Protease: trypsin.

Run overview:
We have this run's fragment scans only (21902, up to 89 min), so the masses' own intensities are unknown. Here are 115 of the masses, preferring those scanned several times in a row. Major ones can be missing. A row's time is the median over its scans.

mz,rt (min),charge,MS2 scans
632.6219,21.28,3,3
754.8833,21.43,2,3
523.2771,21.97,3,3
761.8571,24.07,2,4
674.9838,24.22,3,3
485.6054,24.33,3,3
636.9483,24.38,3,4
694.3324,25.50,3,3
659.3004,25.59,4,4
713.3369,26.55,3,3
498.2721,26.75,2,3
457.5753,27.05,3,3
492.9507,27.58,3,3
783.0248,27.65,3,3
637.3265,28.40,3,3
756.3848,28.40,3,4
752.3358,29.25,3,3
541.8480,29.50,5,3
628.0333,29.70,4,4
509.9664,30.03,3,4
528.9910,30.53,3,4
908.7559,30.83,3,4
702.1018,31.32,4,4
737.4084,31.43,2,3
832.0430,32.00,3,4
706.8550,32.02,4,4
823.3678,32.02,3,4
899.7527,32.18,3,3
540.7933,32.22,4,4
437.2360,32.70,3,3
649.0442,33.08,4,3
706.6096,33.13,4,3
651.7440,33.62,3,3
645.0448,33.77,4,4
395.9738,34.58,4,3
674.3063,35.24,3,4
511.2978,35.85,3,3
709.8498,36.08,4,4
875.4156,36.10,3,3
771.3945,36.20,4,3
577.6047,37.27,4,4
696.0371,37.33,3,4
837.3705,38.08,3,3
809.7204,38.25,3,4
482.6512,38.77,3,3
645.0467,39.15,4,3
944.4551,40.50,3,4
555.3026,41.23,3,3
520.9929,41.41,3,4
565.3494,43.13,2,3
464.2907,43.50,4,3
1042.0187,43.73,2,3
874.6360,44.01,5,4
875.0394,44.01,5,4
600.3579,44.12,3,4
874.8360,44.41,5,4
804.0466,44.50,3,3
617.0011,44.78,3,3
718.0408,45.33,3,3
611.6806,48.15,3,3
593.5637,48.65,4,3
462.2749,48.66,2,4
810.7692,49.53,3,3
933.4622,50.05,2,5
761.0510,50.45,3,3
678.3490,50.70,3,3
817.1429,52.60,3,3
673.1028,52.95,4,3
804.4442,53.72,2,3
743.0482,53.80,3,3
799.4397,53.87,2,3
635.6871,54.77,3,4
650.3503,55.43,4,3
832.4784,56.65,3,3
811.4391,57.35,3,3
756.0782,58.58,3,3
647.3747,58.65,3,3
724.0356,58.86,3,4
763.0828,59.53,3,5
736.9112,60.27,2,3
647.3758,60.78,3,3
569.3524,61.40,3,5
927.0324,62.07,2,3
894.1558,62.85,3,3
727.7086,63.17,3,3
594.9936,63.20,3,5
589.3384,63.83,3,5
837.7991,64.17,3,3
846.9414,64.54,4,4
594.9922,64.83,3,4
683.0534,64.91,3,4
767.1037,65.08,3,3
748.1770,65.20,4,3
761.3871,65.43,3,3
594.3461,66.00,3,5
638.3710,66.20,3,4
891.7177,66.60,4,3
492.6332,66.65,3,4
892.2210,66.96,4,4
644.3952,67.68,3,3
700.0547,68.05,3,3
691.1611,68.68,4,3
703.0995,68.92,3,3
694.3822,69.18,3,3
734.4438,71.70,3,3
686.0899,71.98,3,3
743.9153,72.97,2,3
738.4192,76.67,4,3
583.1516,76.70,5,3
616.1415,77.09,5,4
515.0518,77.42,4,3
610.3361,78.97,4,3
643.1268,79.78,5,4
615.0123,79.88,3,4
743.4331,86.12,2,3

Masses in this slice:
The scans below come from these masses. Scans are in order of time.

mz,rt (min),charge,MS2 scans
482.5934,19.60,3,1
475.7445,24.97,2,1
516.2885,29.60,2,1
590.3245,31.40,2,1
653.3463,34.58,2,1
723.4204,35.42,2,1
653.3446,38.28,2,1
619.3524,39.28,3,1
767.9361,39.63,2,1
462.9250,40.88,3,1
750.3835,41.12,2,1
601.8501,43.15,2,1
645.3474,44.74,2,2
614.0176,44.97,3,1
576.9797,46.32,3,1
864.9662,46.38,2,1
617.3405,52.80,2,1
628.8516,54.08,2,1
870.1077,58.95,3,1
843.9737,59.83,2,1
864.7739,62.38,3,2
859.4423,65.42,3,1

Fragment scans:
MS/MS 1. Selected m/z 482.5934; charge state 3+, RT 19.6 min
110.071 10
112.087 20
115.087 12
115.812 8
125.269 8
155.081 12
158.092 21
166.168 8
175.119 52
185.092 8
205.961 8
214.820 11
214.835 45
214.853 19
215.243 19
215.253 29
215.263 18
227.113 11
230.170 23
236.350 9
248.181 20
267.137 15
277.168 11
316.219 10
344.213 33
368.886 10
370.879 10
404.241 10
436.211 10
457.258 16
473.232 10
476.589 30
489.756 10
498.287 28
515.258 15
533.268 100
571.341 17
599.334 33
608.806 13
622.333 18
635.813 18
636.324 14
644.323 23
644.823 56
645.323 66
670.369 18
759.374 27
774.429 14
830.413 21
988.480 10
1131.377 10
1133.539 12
Explained peaks: none
Suggested sequence: no peptide assigned

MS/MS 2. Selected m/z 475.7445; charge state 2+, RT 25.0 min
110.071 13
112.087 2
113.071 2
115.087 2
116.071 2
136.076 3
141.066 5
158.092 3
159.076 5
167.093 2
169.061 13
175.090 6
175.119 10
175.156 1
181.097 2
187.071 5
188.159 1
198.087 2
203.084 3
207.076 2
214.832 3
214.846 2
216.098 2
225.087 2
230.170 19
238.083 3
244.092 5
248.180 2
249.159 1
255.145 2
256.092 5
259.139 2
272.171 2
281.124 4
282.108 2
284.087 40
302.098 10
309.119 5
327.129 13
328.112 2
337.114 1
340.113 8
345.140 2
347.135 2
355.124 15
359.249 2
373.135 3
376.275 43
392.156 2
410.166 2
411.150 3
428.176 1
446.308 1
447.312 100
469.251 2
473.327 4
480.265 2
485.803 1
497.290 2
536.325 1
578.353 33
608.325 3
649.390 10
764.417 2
Explained peaks:
y1: 376.275
y2: 447.312
y3: 578.353
y4: 649.390
y5: 764.417
b2: 187.071
b3: 302.098
b4: 373.135
y1-NH3: 359.249
b2-H2O: 169.061
b3-H2O: 284.087
b4-H2O: 355.124
a2: 159.076
a4: 345.140
AM-CO internal: 175.090
AM internal: 203.084
GDA internal: 244.092
tag ion: 230.170
Suggested sequence: EGDAMAK[+229.1629]
How sure: 95%
Alternatives: none close

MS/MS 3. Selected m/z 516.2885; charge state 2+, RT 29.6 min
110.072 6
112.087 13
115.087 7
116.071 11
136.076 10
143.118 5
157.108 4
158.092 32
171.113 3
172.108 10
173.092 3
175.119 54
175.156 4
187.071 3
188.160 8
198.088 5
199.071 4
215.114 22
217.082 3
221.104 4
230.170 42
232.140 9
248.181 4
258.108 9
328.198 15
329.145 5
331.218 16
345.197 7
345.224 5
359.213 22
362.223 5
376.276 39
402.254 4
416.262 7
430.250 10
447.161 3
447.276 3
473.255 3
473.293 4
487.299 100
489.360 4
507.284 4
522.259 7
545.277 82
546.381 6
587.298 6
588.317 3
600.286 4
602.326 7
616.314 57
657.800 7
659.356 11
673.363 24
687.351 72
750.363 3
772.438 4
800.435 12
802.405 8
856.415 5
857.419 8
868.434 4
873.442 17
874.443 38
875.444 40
Explained peaks:
y1: 175.119
y2: 232.140
y3: 345.224
y4: 416.262
y5: 487.299
y6: 602.326
y7: 673.363
b1: 359.213
b2: 430.250
b3: 545.277
b4: 616.314
b5: 687.351
b6: 800.435
y1-H2O: 157.108
y1-NH3: 158.092
y2-NH3: 215.114
y3-NH3: 328.198
a1: 331.218
a2: 402.254
a4: 588.317
a5: 659.356
a6: 772.438
prec-H2O 2+: 507.284
LG-CO internal: 143.118
LG internal: 171.113
AD internal: 187.071
ADA internal: 258.108
ADAA internal: 329.145
Imm-R-NH3: 112.087
tag ion: 230.170
Suggested sequence: [+229.1629]-EADAALGR
How sure: 99%
Alternatives: none close

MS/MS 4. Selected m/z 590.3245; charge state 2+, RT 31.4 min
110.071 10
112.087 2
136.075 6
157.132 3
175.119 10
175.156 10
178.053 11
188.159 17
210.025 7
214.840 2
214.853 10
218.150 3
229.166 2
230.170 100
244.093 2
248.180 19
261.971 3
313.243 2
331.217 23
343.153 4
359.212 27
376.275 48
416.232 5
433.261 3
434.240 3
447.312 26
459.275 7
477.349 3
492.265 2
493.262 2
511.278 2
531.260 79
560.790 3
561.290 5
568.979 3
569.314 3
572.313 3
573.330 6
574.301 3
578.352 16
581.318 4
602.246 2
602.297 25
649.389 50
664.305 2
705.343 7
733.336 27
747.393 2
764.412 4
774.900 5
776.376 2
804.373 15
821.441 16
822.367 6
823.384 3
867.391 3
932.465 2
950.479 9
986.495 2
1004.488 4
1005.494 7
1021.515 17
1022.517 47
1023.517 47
Compared with scan 2, this peptide measures about 229.16 Da heavier. Shared peaks include that scan's y1, y2, y3, y4 and y5. Shifted by that mass: that scan's b2 to 416.232, b3 to 531.260, b4 to 602.297.
Explained peaks:
y1: 376.275
y2: 447.312
y3: 578.352
y4: 649.389
y5: 764.412
y6: 821.441
b1: 359.212
b2: 416.232
b3: 531.260
b4: 602.297
b5: 733.336
b6: 804.373
y5-NH3: 747.393
a1: 331.217
a4: 574.301
a5: 705.343
a6: 776.376
prec-H2O 2+: 581.318
GDA internal: 244.093
tag ion: 230.170
Suggested sequence: [+229.1629]-EGDAMAK[+229.1629]
How sure: 99%
Alternatives: none close

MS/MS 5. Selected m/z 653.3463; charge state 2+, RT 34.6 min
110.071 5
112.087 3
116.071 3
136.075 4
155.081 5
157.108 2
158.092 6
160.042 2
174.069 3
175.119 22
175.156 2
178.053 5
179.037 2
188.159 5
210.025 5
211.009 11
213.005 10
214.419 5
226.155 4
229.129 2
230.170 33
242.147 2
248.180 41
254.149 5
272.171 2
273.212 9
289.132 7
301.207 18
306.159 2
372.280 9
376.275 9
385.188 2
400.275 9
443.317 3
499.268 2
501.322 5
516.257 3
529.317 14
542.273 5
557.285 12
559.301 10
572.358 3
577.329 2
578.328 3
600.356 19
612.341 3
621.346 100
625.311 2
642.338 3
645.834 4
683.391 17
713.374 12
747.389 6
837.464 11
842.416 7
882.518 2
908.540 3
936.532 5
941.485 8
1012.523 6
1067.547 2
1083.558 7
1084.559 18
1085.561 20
Explained peaks:
y1: 175.119
y2: 306.159
y5: 559.301
b1: 301.207
b2: 400.275
b3: 529.317
b4: 600.356
b5: 747.389
y1-H2O: 157.108
y1-NH3: 158.092
y2-NH3: 289.132
y5-NH3: 542.273
y6-CH4SO: 642.338
y7-CH4SO: 713.374
y8-CH4SO: 842.416
y9-CH4SO: 941.485
b5-CH4SO: 683.391
b7-CH4SO: 837.464
b8-CH4SO: 936.532
a1: 273.212
a2: 372.280
a3: 501.322
a4: 572.358
prec-CH4SO 2+: 621.346
PGV internal: 254.149
PGVM internal: 385.188
Imm-R-NH3: 112.087
tag ion: 230.170
Suggested sequence: [+229.1629]-AVEAM[+15.9949]PGVMR
How sure: 99%
Alternatives: none close

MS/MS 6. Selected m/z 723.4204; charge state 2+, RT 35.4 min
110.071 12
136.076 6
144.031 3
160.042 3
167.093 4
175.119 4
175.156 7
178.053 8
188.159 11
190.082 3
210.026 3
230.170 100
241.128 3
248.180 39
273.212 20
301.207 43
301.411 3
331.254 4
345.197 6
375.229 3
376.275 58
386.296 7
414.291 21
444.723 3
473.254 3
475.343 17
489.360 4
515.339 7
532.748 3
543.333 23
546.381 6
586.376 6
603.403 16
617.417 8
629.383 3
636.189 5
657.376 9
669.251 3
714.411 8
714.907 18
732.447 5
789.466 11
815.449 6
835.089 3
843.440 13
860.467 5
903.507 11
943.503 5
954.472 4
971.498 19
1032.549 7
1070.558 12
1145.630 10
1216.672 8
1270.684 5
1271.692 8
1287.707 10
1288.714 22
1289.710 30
Explained peaks:
y1: 376.275
y2: 475.343
y3: 603.403
y4: 732.447
y5: 789.466
y6: 903.507
y7: 1032.549
y8: 1145.630
b1: 301.207
b2: 414.291
b3: 543.333
b4: 657.376
b6: 843.440
b7: 971.498
b8: 1070.558
y3-NH3: 586.376
b7-NH3: 954.472
a1: 273.212
a2: 386.296
a3: 515.339
a4: 629.383
a6: 815.449
a7: 943.503
prec-NH3 2+: 714.907
tag ion: 230.170
Suggested sequence: [+229.1629]-ALENGEQVK[+229.1629]
How sure: 99%
Alternatives: none close

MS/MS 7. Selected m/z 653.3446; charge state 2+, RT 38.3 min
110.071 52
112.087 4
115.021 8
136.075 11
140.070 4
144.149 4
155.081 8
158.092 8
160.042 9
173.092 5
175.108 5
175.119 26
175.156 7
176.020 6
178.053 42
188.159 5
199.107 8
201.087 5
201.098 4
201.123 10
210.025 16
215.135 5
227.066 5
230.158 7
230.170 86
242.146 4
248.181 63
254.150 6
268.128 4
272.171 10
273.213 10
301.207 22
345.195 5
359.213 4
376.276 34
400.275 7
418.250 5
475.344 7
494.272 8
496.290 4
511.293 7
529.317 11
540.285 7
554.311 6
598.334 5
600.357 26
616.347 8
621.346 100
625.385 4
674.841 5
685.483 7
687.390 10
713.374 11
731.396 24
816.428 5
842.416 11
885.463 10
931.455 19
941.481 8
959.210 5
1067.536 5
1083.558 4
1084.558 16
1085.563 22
Same precursor as scan 5, but 4 min later. A modification may sit on another residue here, which would move the fragments between the two sites. Recurring here: that scan's b1, b2, b3, b4 and y1.
Explained peaks:
y1: 175.119
b1: 301.207
b2: 400.275
b3: 529.317
b4: 600.357
b5: 731.396
b7: 885.463
y1-NH3: 158.092
y7-CH4SO: 713.374
y8-CH4SO: 842.416
y9-CH4SO: 941.481
a1: 273.213
prec-CH4SO 2+: 621.346
Imm-R-NH3: 112.087
tag ion: 230.170
Suggested sequence: [+229.1629]-AVEAMPGVM[+15.9949]R
How sure: 98%
Alternatives: none close

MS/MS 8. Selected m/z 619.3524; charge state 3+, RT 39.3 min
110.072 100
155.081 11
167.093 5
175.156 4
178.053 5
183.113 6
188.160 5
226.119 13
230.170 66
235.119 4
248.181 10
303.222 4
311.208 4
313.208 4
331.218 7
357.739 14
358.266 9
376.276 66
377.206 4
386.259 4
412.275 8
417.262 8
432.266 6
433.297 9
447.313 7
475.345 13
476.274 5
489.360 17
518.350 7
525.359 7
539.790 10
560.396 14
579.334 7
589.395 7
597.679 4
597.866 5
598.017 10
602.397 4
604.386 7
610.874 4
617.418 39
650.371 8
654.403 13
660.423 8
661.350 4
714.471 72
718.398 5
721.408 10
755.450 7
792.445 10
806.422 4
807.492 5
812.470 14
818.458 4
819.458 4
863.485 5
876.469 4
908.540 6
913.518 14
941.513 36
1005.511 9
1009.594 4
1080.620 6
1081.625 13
Explained peaks:
y1: 376.276
y2: 489.360
y3: 560.396
y4: 617.418
y5: 714.471
y5 2+: 357.739
b1: 377.206
b2: 476.274
b4: 718.398
b6: 876.469
b7: 1005.511
y1-H2O: 358.266
b2-CH4SO: 412.275
b3-CH4SO: 525.359
b4-CH4SO: 654.403
b5-CH4SO: 755.450
b6-CH4SO: 812.470
b7-CH4SO: 941.513
prec-CH4SO 3+: 598.017
PG internal: 155.081
PGA internal: 226.119
HP internal: 235.119
Imm-H: 110.072
tag ion: 230.170
Suggested sequence: [+229.1629]-M[+15.9949]VLETGEHPGALK[+229.1629]
How sure: 99%
Alternatives: none close

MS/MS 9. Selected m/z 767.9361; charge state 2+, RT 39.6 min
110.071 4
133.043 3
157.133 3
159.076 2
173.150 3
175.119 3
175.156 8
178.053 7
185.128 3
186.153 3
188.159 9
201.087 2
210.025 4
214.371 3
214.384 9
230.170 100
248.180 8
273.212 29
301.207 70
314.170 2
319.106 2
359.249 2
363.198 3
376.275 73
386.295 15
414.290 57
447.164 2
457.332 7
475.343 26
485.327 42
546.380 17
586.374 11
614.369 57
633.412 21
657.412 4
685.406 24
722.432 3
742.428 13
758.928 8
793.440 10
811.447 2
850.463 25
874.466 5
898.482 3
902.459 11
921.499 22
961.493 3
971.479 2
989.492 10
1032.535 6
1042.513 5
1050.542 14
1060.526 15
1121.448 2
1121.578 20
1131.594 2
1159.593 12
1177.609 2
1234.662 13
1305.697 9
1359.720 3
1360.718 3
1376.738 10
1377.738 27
Explained peaks:
y1: 376.275
y2: 475.343
y3: 546.380
y4: 633.412
y5: 793.440
y6: 850.463
y7: 921.499
y8: 1050.542
y9: 1121.578
y10: 1234.662
b1: 301.207
b2: 414.290
b3: 485.327
b4: 614.369
b5: 685.406
b6: 742.428
b7: 902.459
b8: 989.492
b9: 1060.526
b10: 1159.593
y1-NH3: 359.249
y8-H2O: 1032.535
b8-H2O: 971.479
b9-H2O: 1042.513
a1: 273.212
a2: 386.295
a3: 457.332
a4: 586.374
a5: 657.412
a7: 874.466
a8: 961.493
a10: 1131.594
prec-H2O 2+: 758.928
LA-CO internal: 157.133
SA internal: 159.076
LA internal: 185.128
AE internal: 201.087
LAE internal: 314.170
C[+57.0215]SA internal: 319.106
Imm-C(cam): 133.043
tag ion: 230.170
Suggested sequence: [+229.1629]-ALAEAGC[+57.0215]SAVK[+229.1629]
How sure: 99%
Alternatives: none close

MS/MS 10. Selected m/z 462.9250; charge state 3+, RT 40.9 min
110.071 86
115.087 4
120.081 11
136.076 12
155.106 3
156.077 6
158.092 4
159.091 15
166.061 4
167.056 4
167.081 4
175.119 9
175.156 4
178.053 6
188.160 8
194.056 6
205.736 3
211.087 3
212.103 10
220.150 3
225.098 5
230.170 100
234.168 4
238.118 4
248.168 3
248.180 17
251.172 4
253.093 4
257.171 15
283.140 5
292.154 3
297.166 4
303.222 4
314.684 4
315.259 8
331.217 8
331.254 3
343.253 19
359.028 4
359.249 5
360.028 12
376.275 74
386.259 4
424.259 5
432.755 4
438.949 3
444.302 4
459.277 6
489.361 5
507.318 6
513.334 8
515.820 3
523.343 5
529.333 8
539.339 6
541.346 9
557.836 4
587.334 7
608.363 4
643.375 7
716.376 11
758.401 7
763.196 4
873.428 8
Explained peaks:
y1: 376.275
y2: 513.334
y2 2+: 257.171
y3 2+: 314.684
b1: 343.253
b2: 529.333
b3: 643.375
b4: 758.401
b5: 873.428
y1-NH3: 359.249
a1: 315.259
DH-CO internal: 225.098
DH internal: 253.093
Imm-H: 110.071
Imm-W: 159.091
tag ion: 230.170
Suggested sequence: [+229.1629]-LWNDDHK[+229.1629] with an M+1 precursor
How sure: 98%
Alternatives: none close

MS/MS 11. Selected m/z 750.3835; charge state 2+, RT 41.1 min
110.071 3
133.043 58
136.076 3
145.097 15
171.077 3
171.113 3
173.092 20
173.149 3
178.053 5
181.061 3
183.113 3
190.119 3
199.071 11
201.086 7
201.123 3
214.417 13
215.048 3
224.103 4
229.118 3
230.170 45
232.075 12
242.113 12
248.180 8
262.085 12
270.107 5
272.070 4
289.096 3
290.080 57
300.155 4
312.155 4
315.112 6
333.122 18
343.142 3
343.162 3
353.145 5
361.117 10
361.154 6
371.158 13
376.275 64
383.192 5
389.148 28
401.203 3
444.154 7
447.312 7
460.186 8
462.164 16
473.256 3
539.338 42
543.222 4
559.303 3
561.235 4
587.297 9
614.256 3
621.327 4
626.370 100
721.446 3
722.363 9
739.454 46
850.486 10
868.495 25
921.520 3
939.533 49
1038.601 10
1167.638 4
Explained peaks:
y1: 376.275
y2: 539.338
y3: 626.370
y4: 739.454
y5: 868.495
y6: 939.533
y7: 1038.601
y8: 1167.638
b2: 173.092
b3: 333.122
b4: 462.164
b5: 561.235
y4-H2O: 721.446
y5-H2O: 850.486
y6-H2O: 921.520
b3-H2O: 315.112
b4-H2O: 444.154
b5-H2O: 543.222
b6-H2O: 614.256
a2: 145.097
VA internal: 171.113
IS-H2O internal: 183.113
AE internal: 201.086
IS internal: 201.123
EV internal: 229.118
AC[+57.0215] internal: 232.075
C[+57.0215]E-CO internal: 262.085
C[+57.0215]E-H2O internal: 272.070
C[+57.0215]E internal: 290.080
EVA internal: 300.155
AC[+57.0215]E internal: 361.117
C[+57.0215]EV internal: 389.148
AEIS internal: 401.203
AC[+57.0215]EV internal: 460.186
Imm-C(cam): 133.043
Imm-Y: 136.076
tag ion: 230.170
Suggested sequence: TAC[+57.0215]EVAEISYK[+229.1629]
How sure: 99%
Alternatives: none close

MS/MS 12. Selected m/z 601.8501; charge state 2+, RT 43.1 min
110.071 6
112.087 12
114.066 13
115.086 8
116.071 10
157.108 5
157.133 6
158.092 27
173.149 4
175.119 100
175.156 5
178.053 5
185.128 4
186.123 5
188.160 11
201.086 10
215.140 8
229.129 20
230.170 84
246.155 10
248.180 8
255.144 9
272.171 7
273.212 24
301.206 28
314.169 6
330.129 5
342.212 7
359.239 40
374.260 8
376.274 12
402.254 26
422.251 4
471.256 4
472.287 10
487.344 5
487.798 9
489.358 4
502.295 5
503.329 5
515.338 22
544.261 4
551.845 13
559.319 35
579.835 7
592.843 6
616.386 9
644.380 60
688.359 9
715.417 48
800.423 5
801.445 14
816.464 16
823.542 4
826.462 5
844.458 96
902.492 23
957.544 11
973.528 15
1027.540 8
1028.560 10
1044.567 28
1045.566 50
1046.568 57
Explained peaks:
y1: 175.119
y2: 246.155
y3: 359.239
y5: 559.319
y6: 688.359
y7: 801.445
y8: 902.492
b1: 301.206
b2: 402.254
b3: 515.338
b4: 644.380
b5: 715.417
b6: 844.458
b7: 957.544
y1-H2O: 157.108
y1-NH3: 158.092
y2-NH3: 229.129
y3-NH3: 342.212
y4-NH3: 471.256
a1: 273.212
a2: 374.260
a3: 487.344
a4: 616.386
a6: 816.464
prec-H2O 2+: 592.843
IA-CO internal: 157.133
IA internal: 185.128
EA internal: 201.086
TL internal: 215.140
LEA internal: 314.169
EAE internal: 330.129
Imm-R-NH3: 112.087
tag ion: 230.170
Suggested sequence: [+229.1629]-ATLEAEIAR
How sure: 99%
Alternatives: none close

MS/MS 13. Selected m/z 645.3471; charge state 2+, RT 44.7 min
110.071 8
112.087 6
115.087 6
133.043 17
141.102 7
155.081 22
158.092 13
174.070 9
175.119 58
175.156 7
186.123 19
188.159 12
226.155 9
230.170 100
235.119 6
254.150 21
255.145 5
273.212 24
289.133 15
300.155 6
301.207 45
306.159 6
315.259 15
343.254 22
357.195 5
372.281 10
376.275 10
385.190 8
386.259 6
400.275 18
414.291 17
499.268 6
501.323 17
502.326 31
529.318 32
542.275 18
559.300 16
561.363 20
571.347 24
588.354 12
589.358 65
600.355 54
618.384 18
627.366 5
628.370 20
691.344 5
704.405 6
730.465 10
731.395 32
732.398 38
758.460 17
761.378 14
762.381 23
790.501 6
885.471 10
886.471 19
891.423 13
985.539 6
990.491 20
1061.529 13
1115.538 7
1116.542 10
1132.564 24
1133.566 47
Relative to scan 7, the neutral mass is about 16.00 Da lighter. Shared peaks include that scan's b1, b2, b3, b4, b5, b7 and y1.
Explained peaks:
y1: 175.119
y2: 306.159
y5: 559.300
y7: 761.378
b1: 301.207
b2: 400.275
b3: 529.318
b4: 600.355
b5: 731.395
b7: 885.471
y1-NH3: 158.092
y2-NH3: 289.133
y5-NH3: 542.275
a1: 273.212
a2: 372.281
a3: 501.323
PGV internal: 254.150
VEA internal: 300.155
MPGV internal: 385.190
Imm-R-NH3: 112.087
tag ion: 230.170
Suggested sequence: [+229.1629]-AVEAMPGVMR
How sure: 99%
Alternatives: none close

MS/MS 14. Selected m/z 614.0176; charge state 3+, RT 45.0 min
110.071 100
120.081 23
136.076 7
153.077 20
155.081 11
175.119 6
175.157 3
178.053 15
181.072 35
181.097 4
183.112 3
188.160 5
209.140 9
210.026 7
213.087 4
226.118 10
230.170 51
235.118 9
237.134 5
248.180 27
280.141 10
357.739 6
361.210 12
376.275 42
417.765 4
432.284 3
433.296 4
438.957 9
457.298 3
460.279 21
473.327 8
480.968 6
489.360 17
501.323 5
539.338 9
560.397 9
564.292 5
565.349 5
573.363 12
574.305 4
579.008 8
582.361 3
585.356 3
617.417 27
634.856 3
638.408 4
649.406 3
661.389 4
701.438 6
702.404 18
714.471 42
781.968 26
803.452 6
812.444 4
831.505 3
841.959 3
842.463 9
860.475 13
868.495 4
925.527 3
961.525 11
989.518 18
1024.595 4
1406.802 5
Relative to scan 8, the neutral mass is about 16.00 Da lighter. The peaks in common include that scan's y1, y2, y3, y4, y5 and y5 2+. Moved by the same mass: scan 8's b1 to 361.210, b2 to 460.279, b4 to 702.404, b6 to 860.475, b7 to 989.518.
Explained peaks:
y1: 376.275
y2: 489.360
y3: 560.397
y4: 617.417
y5: 714.471
y5 2+: 357.739
b1: 361.210
b2: 460.279
b3: 573.363
b4: 702.404
b5: 803.452
b6: 860.475
b7: 989.518
b6-H2O: 842.463
a2: 432.284
a7: 961.525
PG internal: 155.081
PGA internal: 226.118
HP internal: 235.118
Imm-H: 110.071
tag ion: 230.170
Suggested sequence: [+229.1629]-MVLETGEHPGALK[+229.1629]
How sure: 99%
Alternatives: none close

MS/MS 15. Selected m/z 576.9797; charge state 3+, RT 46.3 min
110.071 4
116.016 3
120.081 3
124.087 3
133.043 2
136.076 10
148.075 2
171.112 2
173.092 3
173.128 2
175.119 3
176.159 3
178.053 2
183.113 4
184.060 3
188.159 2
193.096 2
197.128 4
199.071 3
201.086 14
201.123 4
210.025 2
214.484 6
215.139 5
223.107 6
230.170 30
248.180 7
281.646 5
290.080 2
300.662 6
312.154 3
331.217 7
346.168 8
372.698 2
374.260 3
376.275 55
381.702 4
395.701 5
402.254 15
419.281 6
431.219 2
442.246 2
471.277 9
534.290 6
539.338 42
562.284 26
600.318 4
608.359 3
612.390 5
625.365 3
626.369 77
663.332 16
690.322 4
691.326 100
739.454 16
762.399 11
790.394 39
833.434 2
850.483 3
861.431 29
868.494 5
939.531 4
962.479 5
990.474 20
Compared with scan 11, the neutral mass is about 229.16 Da heavier. Shared peaks include that scan's y1, y2, y3, y4, y5 and y6. Moved by the same mass: scan 11's b2 to 402.254, b3 to 562.284, b4 to 691.326, b5 to 790.394.
Explained peaks:
y1: 376.275
y2: 539.338
y3: 626.369
y4: 739.454
y5: 868.494
y6: 939.531
b1: 331.217
b2: 402.254
b3: 562.284
b4: 691.326
b5: 790.394
b6: 861.431
b7: 990.474
y3-H2O: 608.359
y5-H2O: 850.483
a2: 374.260
a3: 534.290
a4: 663.332
a5: 762.399
a6: 833.434
a7: 962.479
VA internal: 171.112
AE-CO internal: 173.092
IS-CO internal: 173.128
IS-H2O internal: 183.113
AE internal: 201.086
IS internal: 201.123
C[+57.0215]E internal: 290.080
Imm-C(cam): 133.043
Imm-Y: 136.076
tag ion: 230.170
Suggested sequence: [+229.1629]-TAC[+57.0215]EVAEISYK[+229.1629]
How sure: 99%
Alternatives: none close

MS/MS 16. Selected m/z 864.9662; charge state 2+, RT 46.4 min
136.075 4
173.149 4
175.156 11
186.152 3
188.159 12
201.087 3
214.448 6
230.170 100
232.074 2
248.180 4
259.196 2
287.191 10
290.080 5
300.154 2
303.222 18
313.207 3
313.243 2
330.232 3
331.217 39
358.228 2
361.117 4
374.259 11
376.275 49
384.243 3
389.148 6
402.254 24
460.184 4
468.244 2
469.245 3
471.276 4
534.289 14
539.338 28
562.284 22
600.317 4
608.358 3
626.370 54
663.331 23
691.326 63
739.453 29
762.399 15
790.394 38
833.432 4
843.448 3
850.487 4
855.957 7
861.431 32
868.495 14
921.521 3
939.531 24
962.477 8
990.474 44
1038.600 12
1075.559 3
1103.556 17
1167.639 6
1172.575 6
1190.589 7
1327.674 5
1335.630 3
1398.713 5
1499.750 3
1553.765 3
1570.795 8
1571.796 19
Same neutral mass as scan 15, in a different charge state and at about the same time. Shared peaks include scan 15's b6, b7, y1, y2, y3, y4, y5 and y6.
Explained peaks:
y1: 376.275
y2: 539.338
y3: 626.370
y4: 739.453
y5: 868.495
y6: 939.531
y7: 1038.600
y8: 1167.639
y9: 1327.674
y10: 1398.713
b1: 331.217
b2: 402.254
b3: 562.284
b4: 691.326
b5: 790.394
b6: 861.431
b7: 990.474
b8: 1103.556
b9: 1190.589
y3-H2O: 608.358
y5-H2O: 850.487
y6-H2O: 921.521
b2-H2O: 384.243
b9-H2O: 1172.575
b10-H2O: 1335.630
a1: 303.222
a2: 374.259
a3: 534.289
a4: 663.331
a5: 762.399
a6: 833.432
a7: 962.477
a8: 1075.559
prec-H2O 2+: 855.957
AE internal: 201.087
AC[+57.0215] internal: 232.074
C[+57.0215]E internal: 290.080
EVA internal: 300.154
AC[+57.0215]E internal: 361.117
C[+57.0215]EV internal: 389.148
AC[+57.0215]EV internal: 460.184
Imm-Y: 136.075
tag ion: 230.170
Suggested sequence: [+229.1629]-TAC[+57.0215]EVAEISYK[+229.1629]
How sure: 99%
Alternatives: none close

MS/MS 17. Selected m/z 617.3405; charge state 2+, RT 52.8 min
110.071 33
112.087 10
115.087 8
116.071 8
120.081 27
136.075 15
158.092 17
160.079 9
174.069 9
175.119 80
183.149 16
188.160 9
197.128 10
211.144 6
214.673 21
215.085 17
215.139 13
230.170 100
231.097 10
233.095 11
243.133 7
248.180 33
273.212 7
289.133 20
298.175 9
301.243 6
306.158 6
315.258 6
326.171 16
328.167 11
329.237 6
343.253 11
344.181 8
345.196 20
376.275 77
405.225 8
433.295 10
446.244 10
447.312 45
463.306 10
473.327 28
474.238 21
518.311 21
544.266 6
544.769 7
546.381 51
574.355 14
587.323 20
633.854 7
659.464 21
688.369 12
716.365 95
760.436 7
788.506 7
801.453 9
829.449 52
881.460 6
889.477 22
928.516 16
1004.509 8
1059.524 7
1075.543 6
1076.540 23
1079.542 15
Explained peaks:
y1: 175.119
y2: 306.158
y3: 405.225
y4: 518.311
y6: 760.436
y7: 889.477
b1: 345.196
b2: 474.238
b3: 587.323
b4: 716.365
b5: 829.449
b6: 928.516
y1-NH3: 158.092
y2-NH3: 289.133
a2: 446.244
a4: 688.369
a5: 801.453
Imm-R-NH3: 112.087
tag ion: 230.170
Suggested sequence: [+229.1629]-DELEIVMR
How sure: 99%
Alternatives: none close

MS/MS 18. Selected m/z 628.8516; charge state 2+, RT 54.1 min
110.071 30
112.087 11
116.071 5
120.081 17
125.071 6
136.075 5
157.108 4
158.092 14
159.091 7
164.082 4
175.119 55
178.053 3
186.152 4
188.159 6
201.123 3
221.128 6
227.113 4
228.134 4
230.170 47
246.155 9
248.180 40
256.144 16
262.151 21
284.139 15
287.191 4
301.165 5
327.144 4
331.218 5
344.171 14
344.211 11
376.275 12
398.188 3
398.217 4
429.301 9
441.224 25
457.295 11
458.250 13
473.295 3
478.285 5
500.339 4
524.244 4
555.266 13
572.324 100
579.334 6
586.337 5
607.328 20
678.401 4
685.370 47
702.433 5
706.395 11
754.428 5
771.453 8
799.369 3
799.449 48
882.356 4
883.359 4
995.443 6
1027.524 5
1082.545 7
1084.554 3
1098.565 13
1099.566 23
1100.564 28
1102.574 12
Explained peaks:
y1: 175.119
y3: 458.250
y5: 685.370
b1: 287.191
b2: 344.211
b3: 457.295
b4: 572.324
b6: 799.449
y1-H2O: 157.108
y1-NH3: 158.092
y2-NH3: 344.171
y3-NH3: 441.224
y4-NH3: 555.266
a3: 429.301
a6: 771.453
IN internal: 228.134
PW-CO internal: 256.144
PW internal: 284.139
Imm-R-NH3: 112.087
Imm-W: 159.091
tag ion: 230.170
Suggested sequence: [+229.1629]-GGLDINPWR
How sure: 98%
Alternatives: none close

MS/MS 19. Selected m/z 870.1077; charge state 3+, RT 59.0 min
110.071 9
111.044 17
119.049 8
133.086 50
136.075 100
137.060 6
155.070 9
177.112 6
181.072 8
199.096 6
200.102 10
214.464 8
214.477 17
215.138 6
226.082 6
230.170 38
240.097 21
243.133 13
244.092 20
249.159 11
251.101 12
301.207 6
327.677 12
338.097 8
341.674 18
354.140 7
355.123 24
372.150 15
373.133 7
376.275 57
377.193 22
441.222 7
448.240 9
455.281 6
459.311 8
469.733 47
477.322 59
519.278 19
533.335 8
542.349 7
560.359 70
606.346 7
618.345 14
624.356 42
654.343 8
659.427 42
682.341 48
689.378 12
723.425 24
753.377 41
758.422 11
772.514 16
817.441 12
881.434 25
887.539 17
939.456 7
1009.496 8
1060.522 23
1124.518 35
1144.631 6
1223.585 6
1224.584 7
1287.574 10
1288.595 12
Explained peaks:
y1: 376.275
y2: 477.322
y3: 624.356
y4: 723.425
b1: 301.207
b2: 448.240
b3: 519.278
b4: 682.341
b5: 753.377
b6: 881.434
b8: 1009.496
b9: 1124.518
b10: 1287.574
y2-H2O: 459.311
y3-CH4SO: 560.359
y3-H2O: 606.346
y4-CH4SO: 659.427
y5-CH4SO: 772.514
y6-CH4SO: 887.539
y8-CH4SO: 1144.631
b3-CH4SO: 455.281
b4-CH4SO: 618.345
b5-CH4SO: 689.378
b6-CH4SO: 817.441
b9-CH4SO: 1060.522
b10-CH4SO: 1223.585
a4: 654.343
AQ internal: 200.102
LE-CO internal: 215.138
LE internal: 243.133
QD internal: 244.092
EQD-H2O internal: 355.123
QGAD internal: 372.150
EQD internal: 373.133
Imm-Y: 136.075
tag ion: 230.170
b10-CH4SO isotope: 1224.584
Suggested sequence: [+229.1629]-AM[+15.9949]AYAQGADYLEQDLVM[+15.9949]TK[+229.1629]
How sure: 99%
Alternatives: none close

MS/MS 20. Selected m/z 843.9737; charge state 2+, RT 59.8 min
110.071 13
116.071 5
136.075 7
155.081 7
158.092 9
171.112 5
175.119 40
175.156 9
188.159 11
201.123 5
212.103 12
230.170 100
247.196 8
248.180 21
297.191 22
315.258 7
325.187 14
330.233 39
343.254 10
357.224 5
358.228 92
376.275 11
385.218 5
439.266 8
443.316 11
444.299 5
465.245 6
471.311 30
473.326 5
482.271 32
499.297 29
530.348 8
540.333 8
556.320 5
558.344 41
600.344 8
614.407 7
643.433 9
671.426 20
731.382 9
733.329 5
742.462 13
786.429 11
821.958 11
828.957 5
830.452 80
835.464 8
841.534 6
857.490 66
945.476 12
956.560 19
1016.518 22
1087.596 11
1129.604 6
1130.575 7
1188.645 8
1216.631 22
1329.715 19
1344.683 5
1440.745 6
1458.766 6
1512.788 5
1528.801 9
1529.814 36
Explained peaks:
y1: 175.119
y5: 499.297
y6: 600.344
y7: 731.382
y8: 830.452
y9: 945.476
y10: 1016.518
y11: 1129.604
y12: 1216.631
y13: 1329.715
b1: 358.228
b2: 471.311
b3: 558.344
b4: 671.426
b5: 742.462
b6: 857.490
b7: 956.560
b8: 1087.596
b9: 1188.645
y1-NH3: 158.092
y4-NH3: 385.218
y5-NH3: 482.271
b3-H2O: 540.333
a1: 330.233
a2: 443.316
a3: 530.348
a4: 643.433
prec-NH3 2+: 835.464
PG internal: 155.081
GI internal: 171.112
LS internal: 201.123
PGG internal: 212.103
PGGI internal: 325.187
tag ion: 230.170
Suggested sequence: [+229.1629]-QLSIADVMTPGGIR
How sure: 99%
Alternatives: none close

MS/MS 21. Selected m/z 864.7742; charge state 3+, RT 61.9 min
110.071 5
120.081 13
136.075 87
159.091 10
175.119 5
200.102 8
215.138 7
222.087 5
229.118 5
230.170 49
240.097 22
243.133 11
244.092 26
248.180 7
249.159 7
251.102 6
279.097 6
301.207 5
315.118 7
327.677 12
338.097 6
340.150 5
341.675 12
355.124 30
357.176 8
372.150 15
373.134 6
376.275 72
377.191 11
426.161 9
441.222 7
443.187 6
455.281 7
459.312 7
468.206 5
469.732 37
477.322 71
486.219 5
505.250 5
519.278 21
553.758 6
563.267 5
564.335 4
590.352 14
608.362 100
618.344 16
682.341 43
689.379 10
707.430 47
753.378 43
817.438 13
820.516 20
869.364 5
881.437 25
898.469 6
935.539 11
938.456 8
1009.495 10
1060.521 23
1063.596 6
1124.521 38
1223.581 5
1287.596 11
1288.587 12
Against scan 19, this peptide measures about 16.00 Da lighter. The peaks in common include scan 19's b4, b5, b6, b8, b9, b10, y1 and y2. Moved by the same mass: scan 19's y3 to 608.362, y4 to 707.430.
Explained peaks:
y1: 376.275
y2: 477.322
y3: 608.362
y4: 707.430
y5: 820.516
y6: 935.539
y7: 1063.596
b1: 301.207
b3: 519.278
b4: 682.341
b5: 753.378
b6: 881.437
b7: 938.456
b8: 1009.495
b9: 1124.521
b10: 1287.596
y2-H2O: 459.312
y3-H2O: 590.352
b3-CH4SO: 455.281
b4-CH4SO: 618.344
b5-CH4SO: 689.379
b6-CH4SO: 817.438
b9-CH4SO: 1060.521
b10-CH4SO: 1223.581
AQ internal: 200.102
LE-CO internal: 215.138
DL internal: 229.118
LE internal: 243.133
QD internal: 244.092
DY-CO internal: 251.102
DY internal: 279.097
EQD-H2O internal: 355.124
QDL internal: 357.176
QGAD internal: 372.150
EQD internal: 373.134
LEQD internal: 486.219
Imm-Y: 136.075
tag ion: 230.170
Suggested sequence: [+229.1629]-AM[+15.9949]AYAQGADYLEQDLVMTK[+229.1629]
How sure: 99%
Alternatives: none close

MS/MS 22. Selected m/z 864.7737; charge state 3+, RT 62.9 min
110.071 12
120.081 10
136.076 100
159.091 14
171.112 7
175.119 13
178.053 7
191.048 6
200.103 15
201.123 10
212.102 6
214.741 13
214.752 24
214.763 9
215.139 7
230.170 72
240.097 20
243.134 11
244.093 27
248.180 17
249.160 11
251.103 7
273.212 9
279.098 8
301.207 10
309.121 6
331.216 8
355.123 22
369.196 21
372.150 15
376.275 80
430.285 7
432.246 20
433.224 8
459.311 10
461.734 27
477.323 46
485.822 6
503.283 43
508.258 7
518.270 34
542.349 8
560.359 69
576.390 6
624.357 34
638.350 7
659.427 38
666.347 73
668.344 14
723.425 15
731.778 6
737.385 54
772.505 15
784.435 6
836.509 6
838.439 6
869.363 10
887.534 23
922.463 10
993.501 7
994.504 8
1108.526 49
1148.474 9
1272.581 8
The same precursor as scan 21. A modification may sit on another residue here, which would move the fragments between the two sites. Shared peaks include scan 21's b1, y1 and y2.
Explained peaks:
y1: 376.275
y2: 477.323
y3: 624.357
y4: 723.425
y5: 836.509
b1: 301.207
b2: 432.246
b3: 503.283
b4: 666.347
b5: 737.385
b7: 922.463
b8: 993.501
b9: 1108.526
y2-H2O: 459.311
y3-CH4SO: 560.359
y4-CH4SO: 659.427
y6-CH4SO: 887.534
a1: 273.212
a4: 638.350
AQ internal: 200.103
LE-CO internal: 215.139
LE internal: 243.134
QD internal: 244.093
DY-CO internal: 251.103
DY internal: 279.098
QGAD internal: 372.150
Imm-Y: 136.076
tag ion: 230.170
b8 isotope: 994.504
Suggested sequence: [+229.1629]-AMAYAQGADYLEQDLVM[+15.9949]TK[+229.1629]
How sure: 99%
Alternatives: none close

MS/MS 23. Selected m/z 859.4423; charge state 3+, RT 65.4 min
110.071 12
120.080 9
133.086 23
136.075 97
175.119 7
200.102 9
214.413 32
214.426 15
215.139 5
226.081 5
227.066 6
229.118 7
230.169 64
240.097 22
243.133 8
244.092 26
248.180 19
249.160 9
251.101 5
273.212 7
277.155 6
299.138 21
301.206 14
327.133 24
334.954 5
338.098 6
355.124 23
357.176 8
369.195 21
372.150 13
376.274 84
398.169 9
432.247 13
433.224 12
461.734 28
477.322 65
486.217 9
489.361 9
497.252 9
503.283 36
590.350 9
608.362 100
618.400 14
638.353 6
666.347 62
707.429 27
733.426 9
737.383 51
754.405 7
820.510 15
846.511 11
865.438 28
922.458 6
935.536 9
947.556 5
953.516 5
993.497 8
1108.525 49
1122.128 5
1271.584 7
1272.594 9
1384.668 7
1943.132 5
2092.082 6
Compared with scan 22, the neutral mass is about 15.99 Da lighter. Shared peaks include that scan's b3, b4, b5, b7, b8, b9, y1 and y2. Moved by the same mass: that scan's y3 to 608.362, y4 to 707.429, y5 to 820.510.
Explained peaks:
y1: 376.274
y2: 477.322
y3: 608.362
y4: 707.429
y5: 820.510
y6: 935.536
b1: 301.206
b2: 432.247
b3: 503.283
b4: 666.347
b5: 737.383
b6: 865.438
b7: 922.458
b8: 993.497
b9: 1108.525
b10: 1271.584
b11: 1384.668
y3-H2O: 590.350
a1: 273.212
a4: 638.353
AQ internal: 200.102
LE-CO internal: 215.139
DL internal: 229.118
LE internal: 243.133
QD internal: 244.092
YL-CO internal: 249.160
YL internal: 277.155
QDL internal: 357.176
QGAD internal: 372.150
LEQD internal: 486.217
Imm-Y: 136.075
tag ion: 230.169
b10 isotope: 1272.594
Suggested sequence: [+229.1629]-AMAYAQGADYLEQDLVMTK[+229.1629]
How sure: 99%
Alternatives: none close

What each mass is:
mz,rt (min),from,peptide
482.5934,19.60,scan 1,no label
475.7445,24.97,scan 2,EGDAMAK[+229.1629]
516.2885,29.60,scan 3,[+229.1629]-EADAALGR
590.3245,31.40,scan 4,[+229.1629]-EGDAMAK[+229.1629]
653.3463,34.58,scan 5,[+229.1629]-AVEAM[+15.9949]PGVMR
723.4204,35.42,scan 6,[+229.1629]-ALENGEQVK[+229.1629]
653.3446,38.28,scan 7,[+229.1629]-AVEAMPGVM[+15.9949]R
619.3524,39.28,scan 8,[+229.1629]-M[+15.9949]VLETGEHPGALK[+229.1629]
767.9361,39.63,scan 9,[+229.1629]-ALAEAGC[+57.0215]SAVK[+229.1629]
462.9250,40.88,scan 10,[+229.1629]-LWNDDHK[+229.1629] with an M+1 precursor
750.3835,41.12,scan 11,TAC[+57.0215]EVAEISYK[+229.1629]
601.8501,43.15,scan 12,[+229.1629]-ATLEAEIAR
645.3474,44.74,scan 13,[+229.1629]-AVEAMPGVMR
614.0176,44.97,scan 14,[+229.1629]-MVLETGEHPGALK[+229.1629]
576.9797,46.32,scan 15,[+229.1629]-TAC[+57.0215]EVAEISYK[+229.1629]
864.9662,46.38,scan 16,[+229.1629]-TAC[+57.0215]EVAEISYK[+229.1629]
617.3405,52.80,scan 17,[+229.1629]-DELEIVMR
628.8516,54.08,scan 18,[+229.1629]-GGLDINPWR
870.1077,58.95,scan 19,[+229.1629]-AM[+15.9949]AYAQGADYLEQDLVM[+15.9949]TK[+229.1629]
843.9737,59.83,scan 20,[+229.1629]-QLSIADVMTPGGIR
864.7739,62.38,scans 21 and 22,[+229.1629]-AM[+15.9949]AYAQGADYLEQDLVMTK[+229.1629]
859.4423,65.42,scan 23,[+229.1629]-AMAYAQGADYLEQDLVMTK[+229.1629]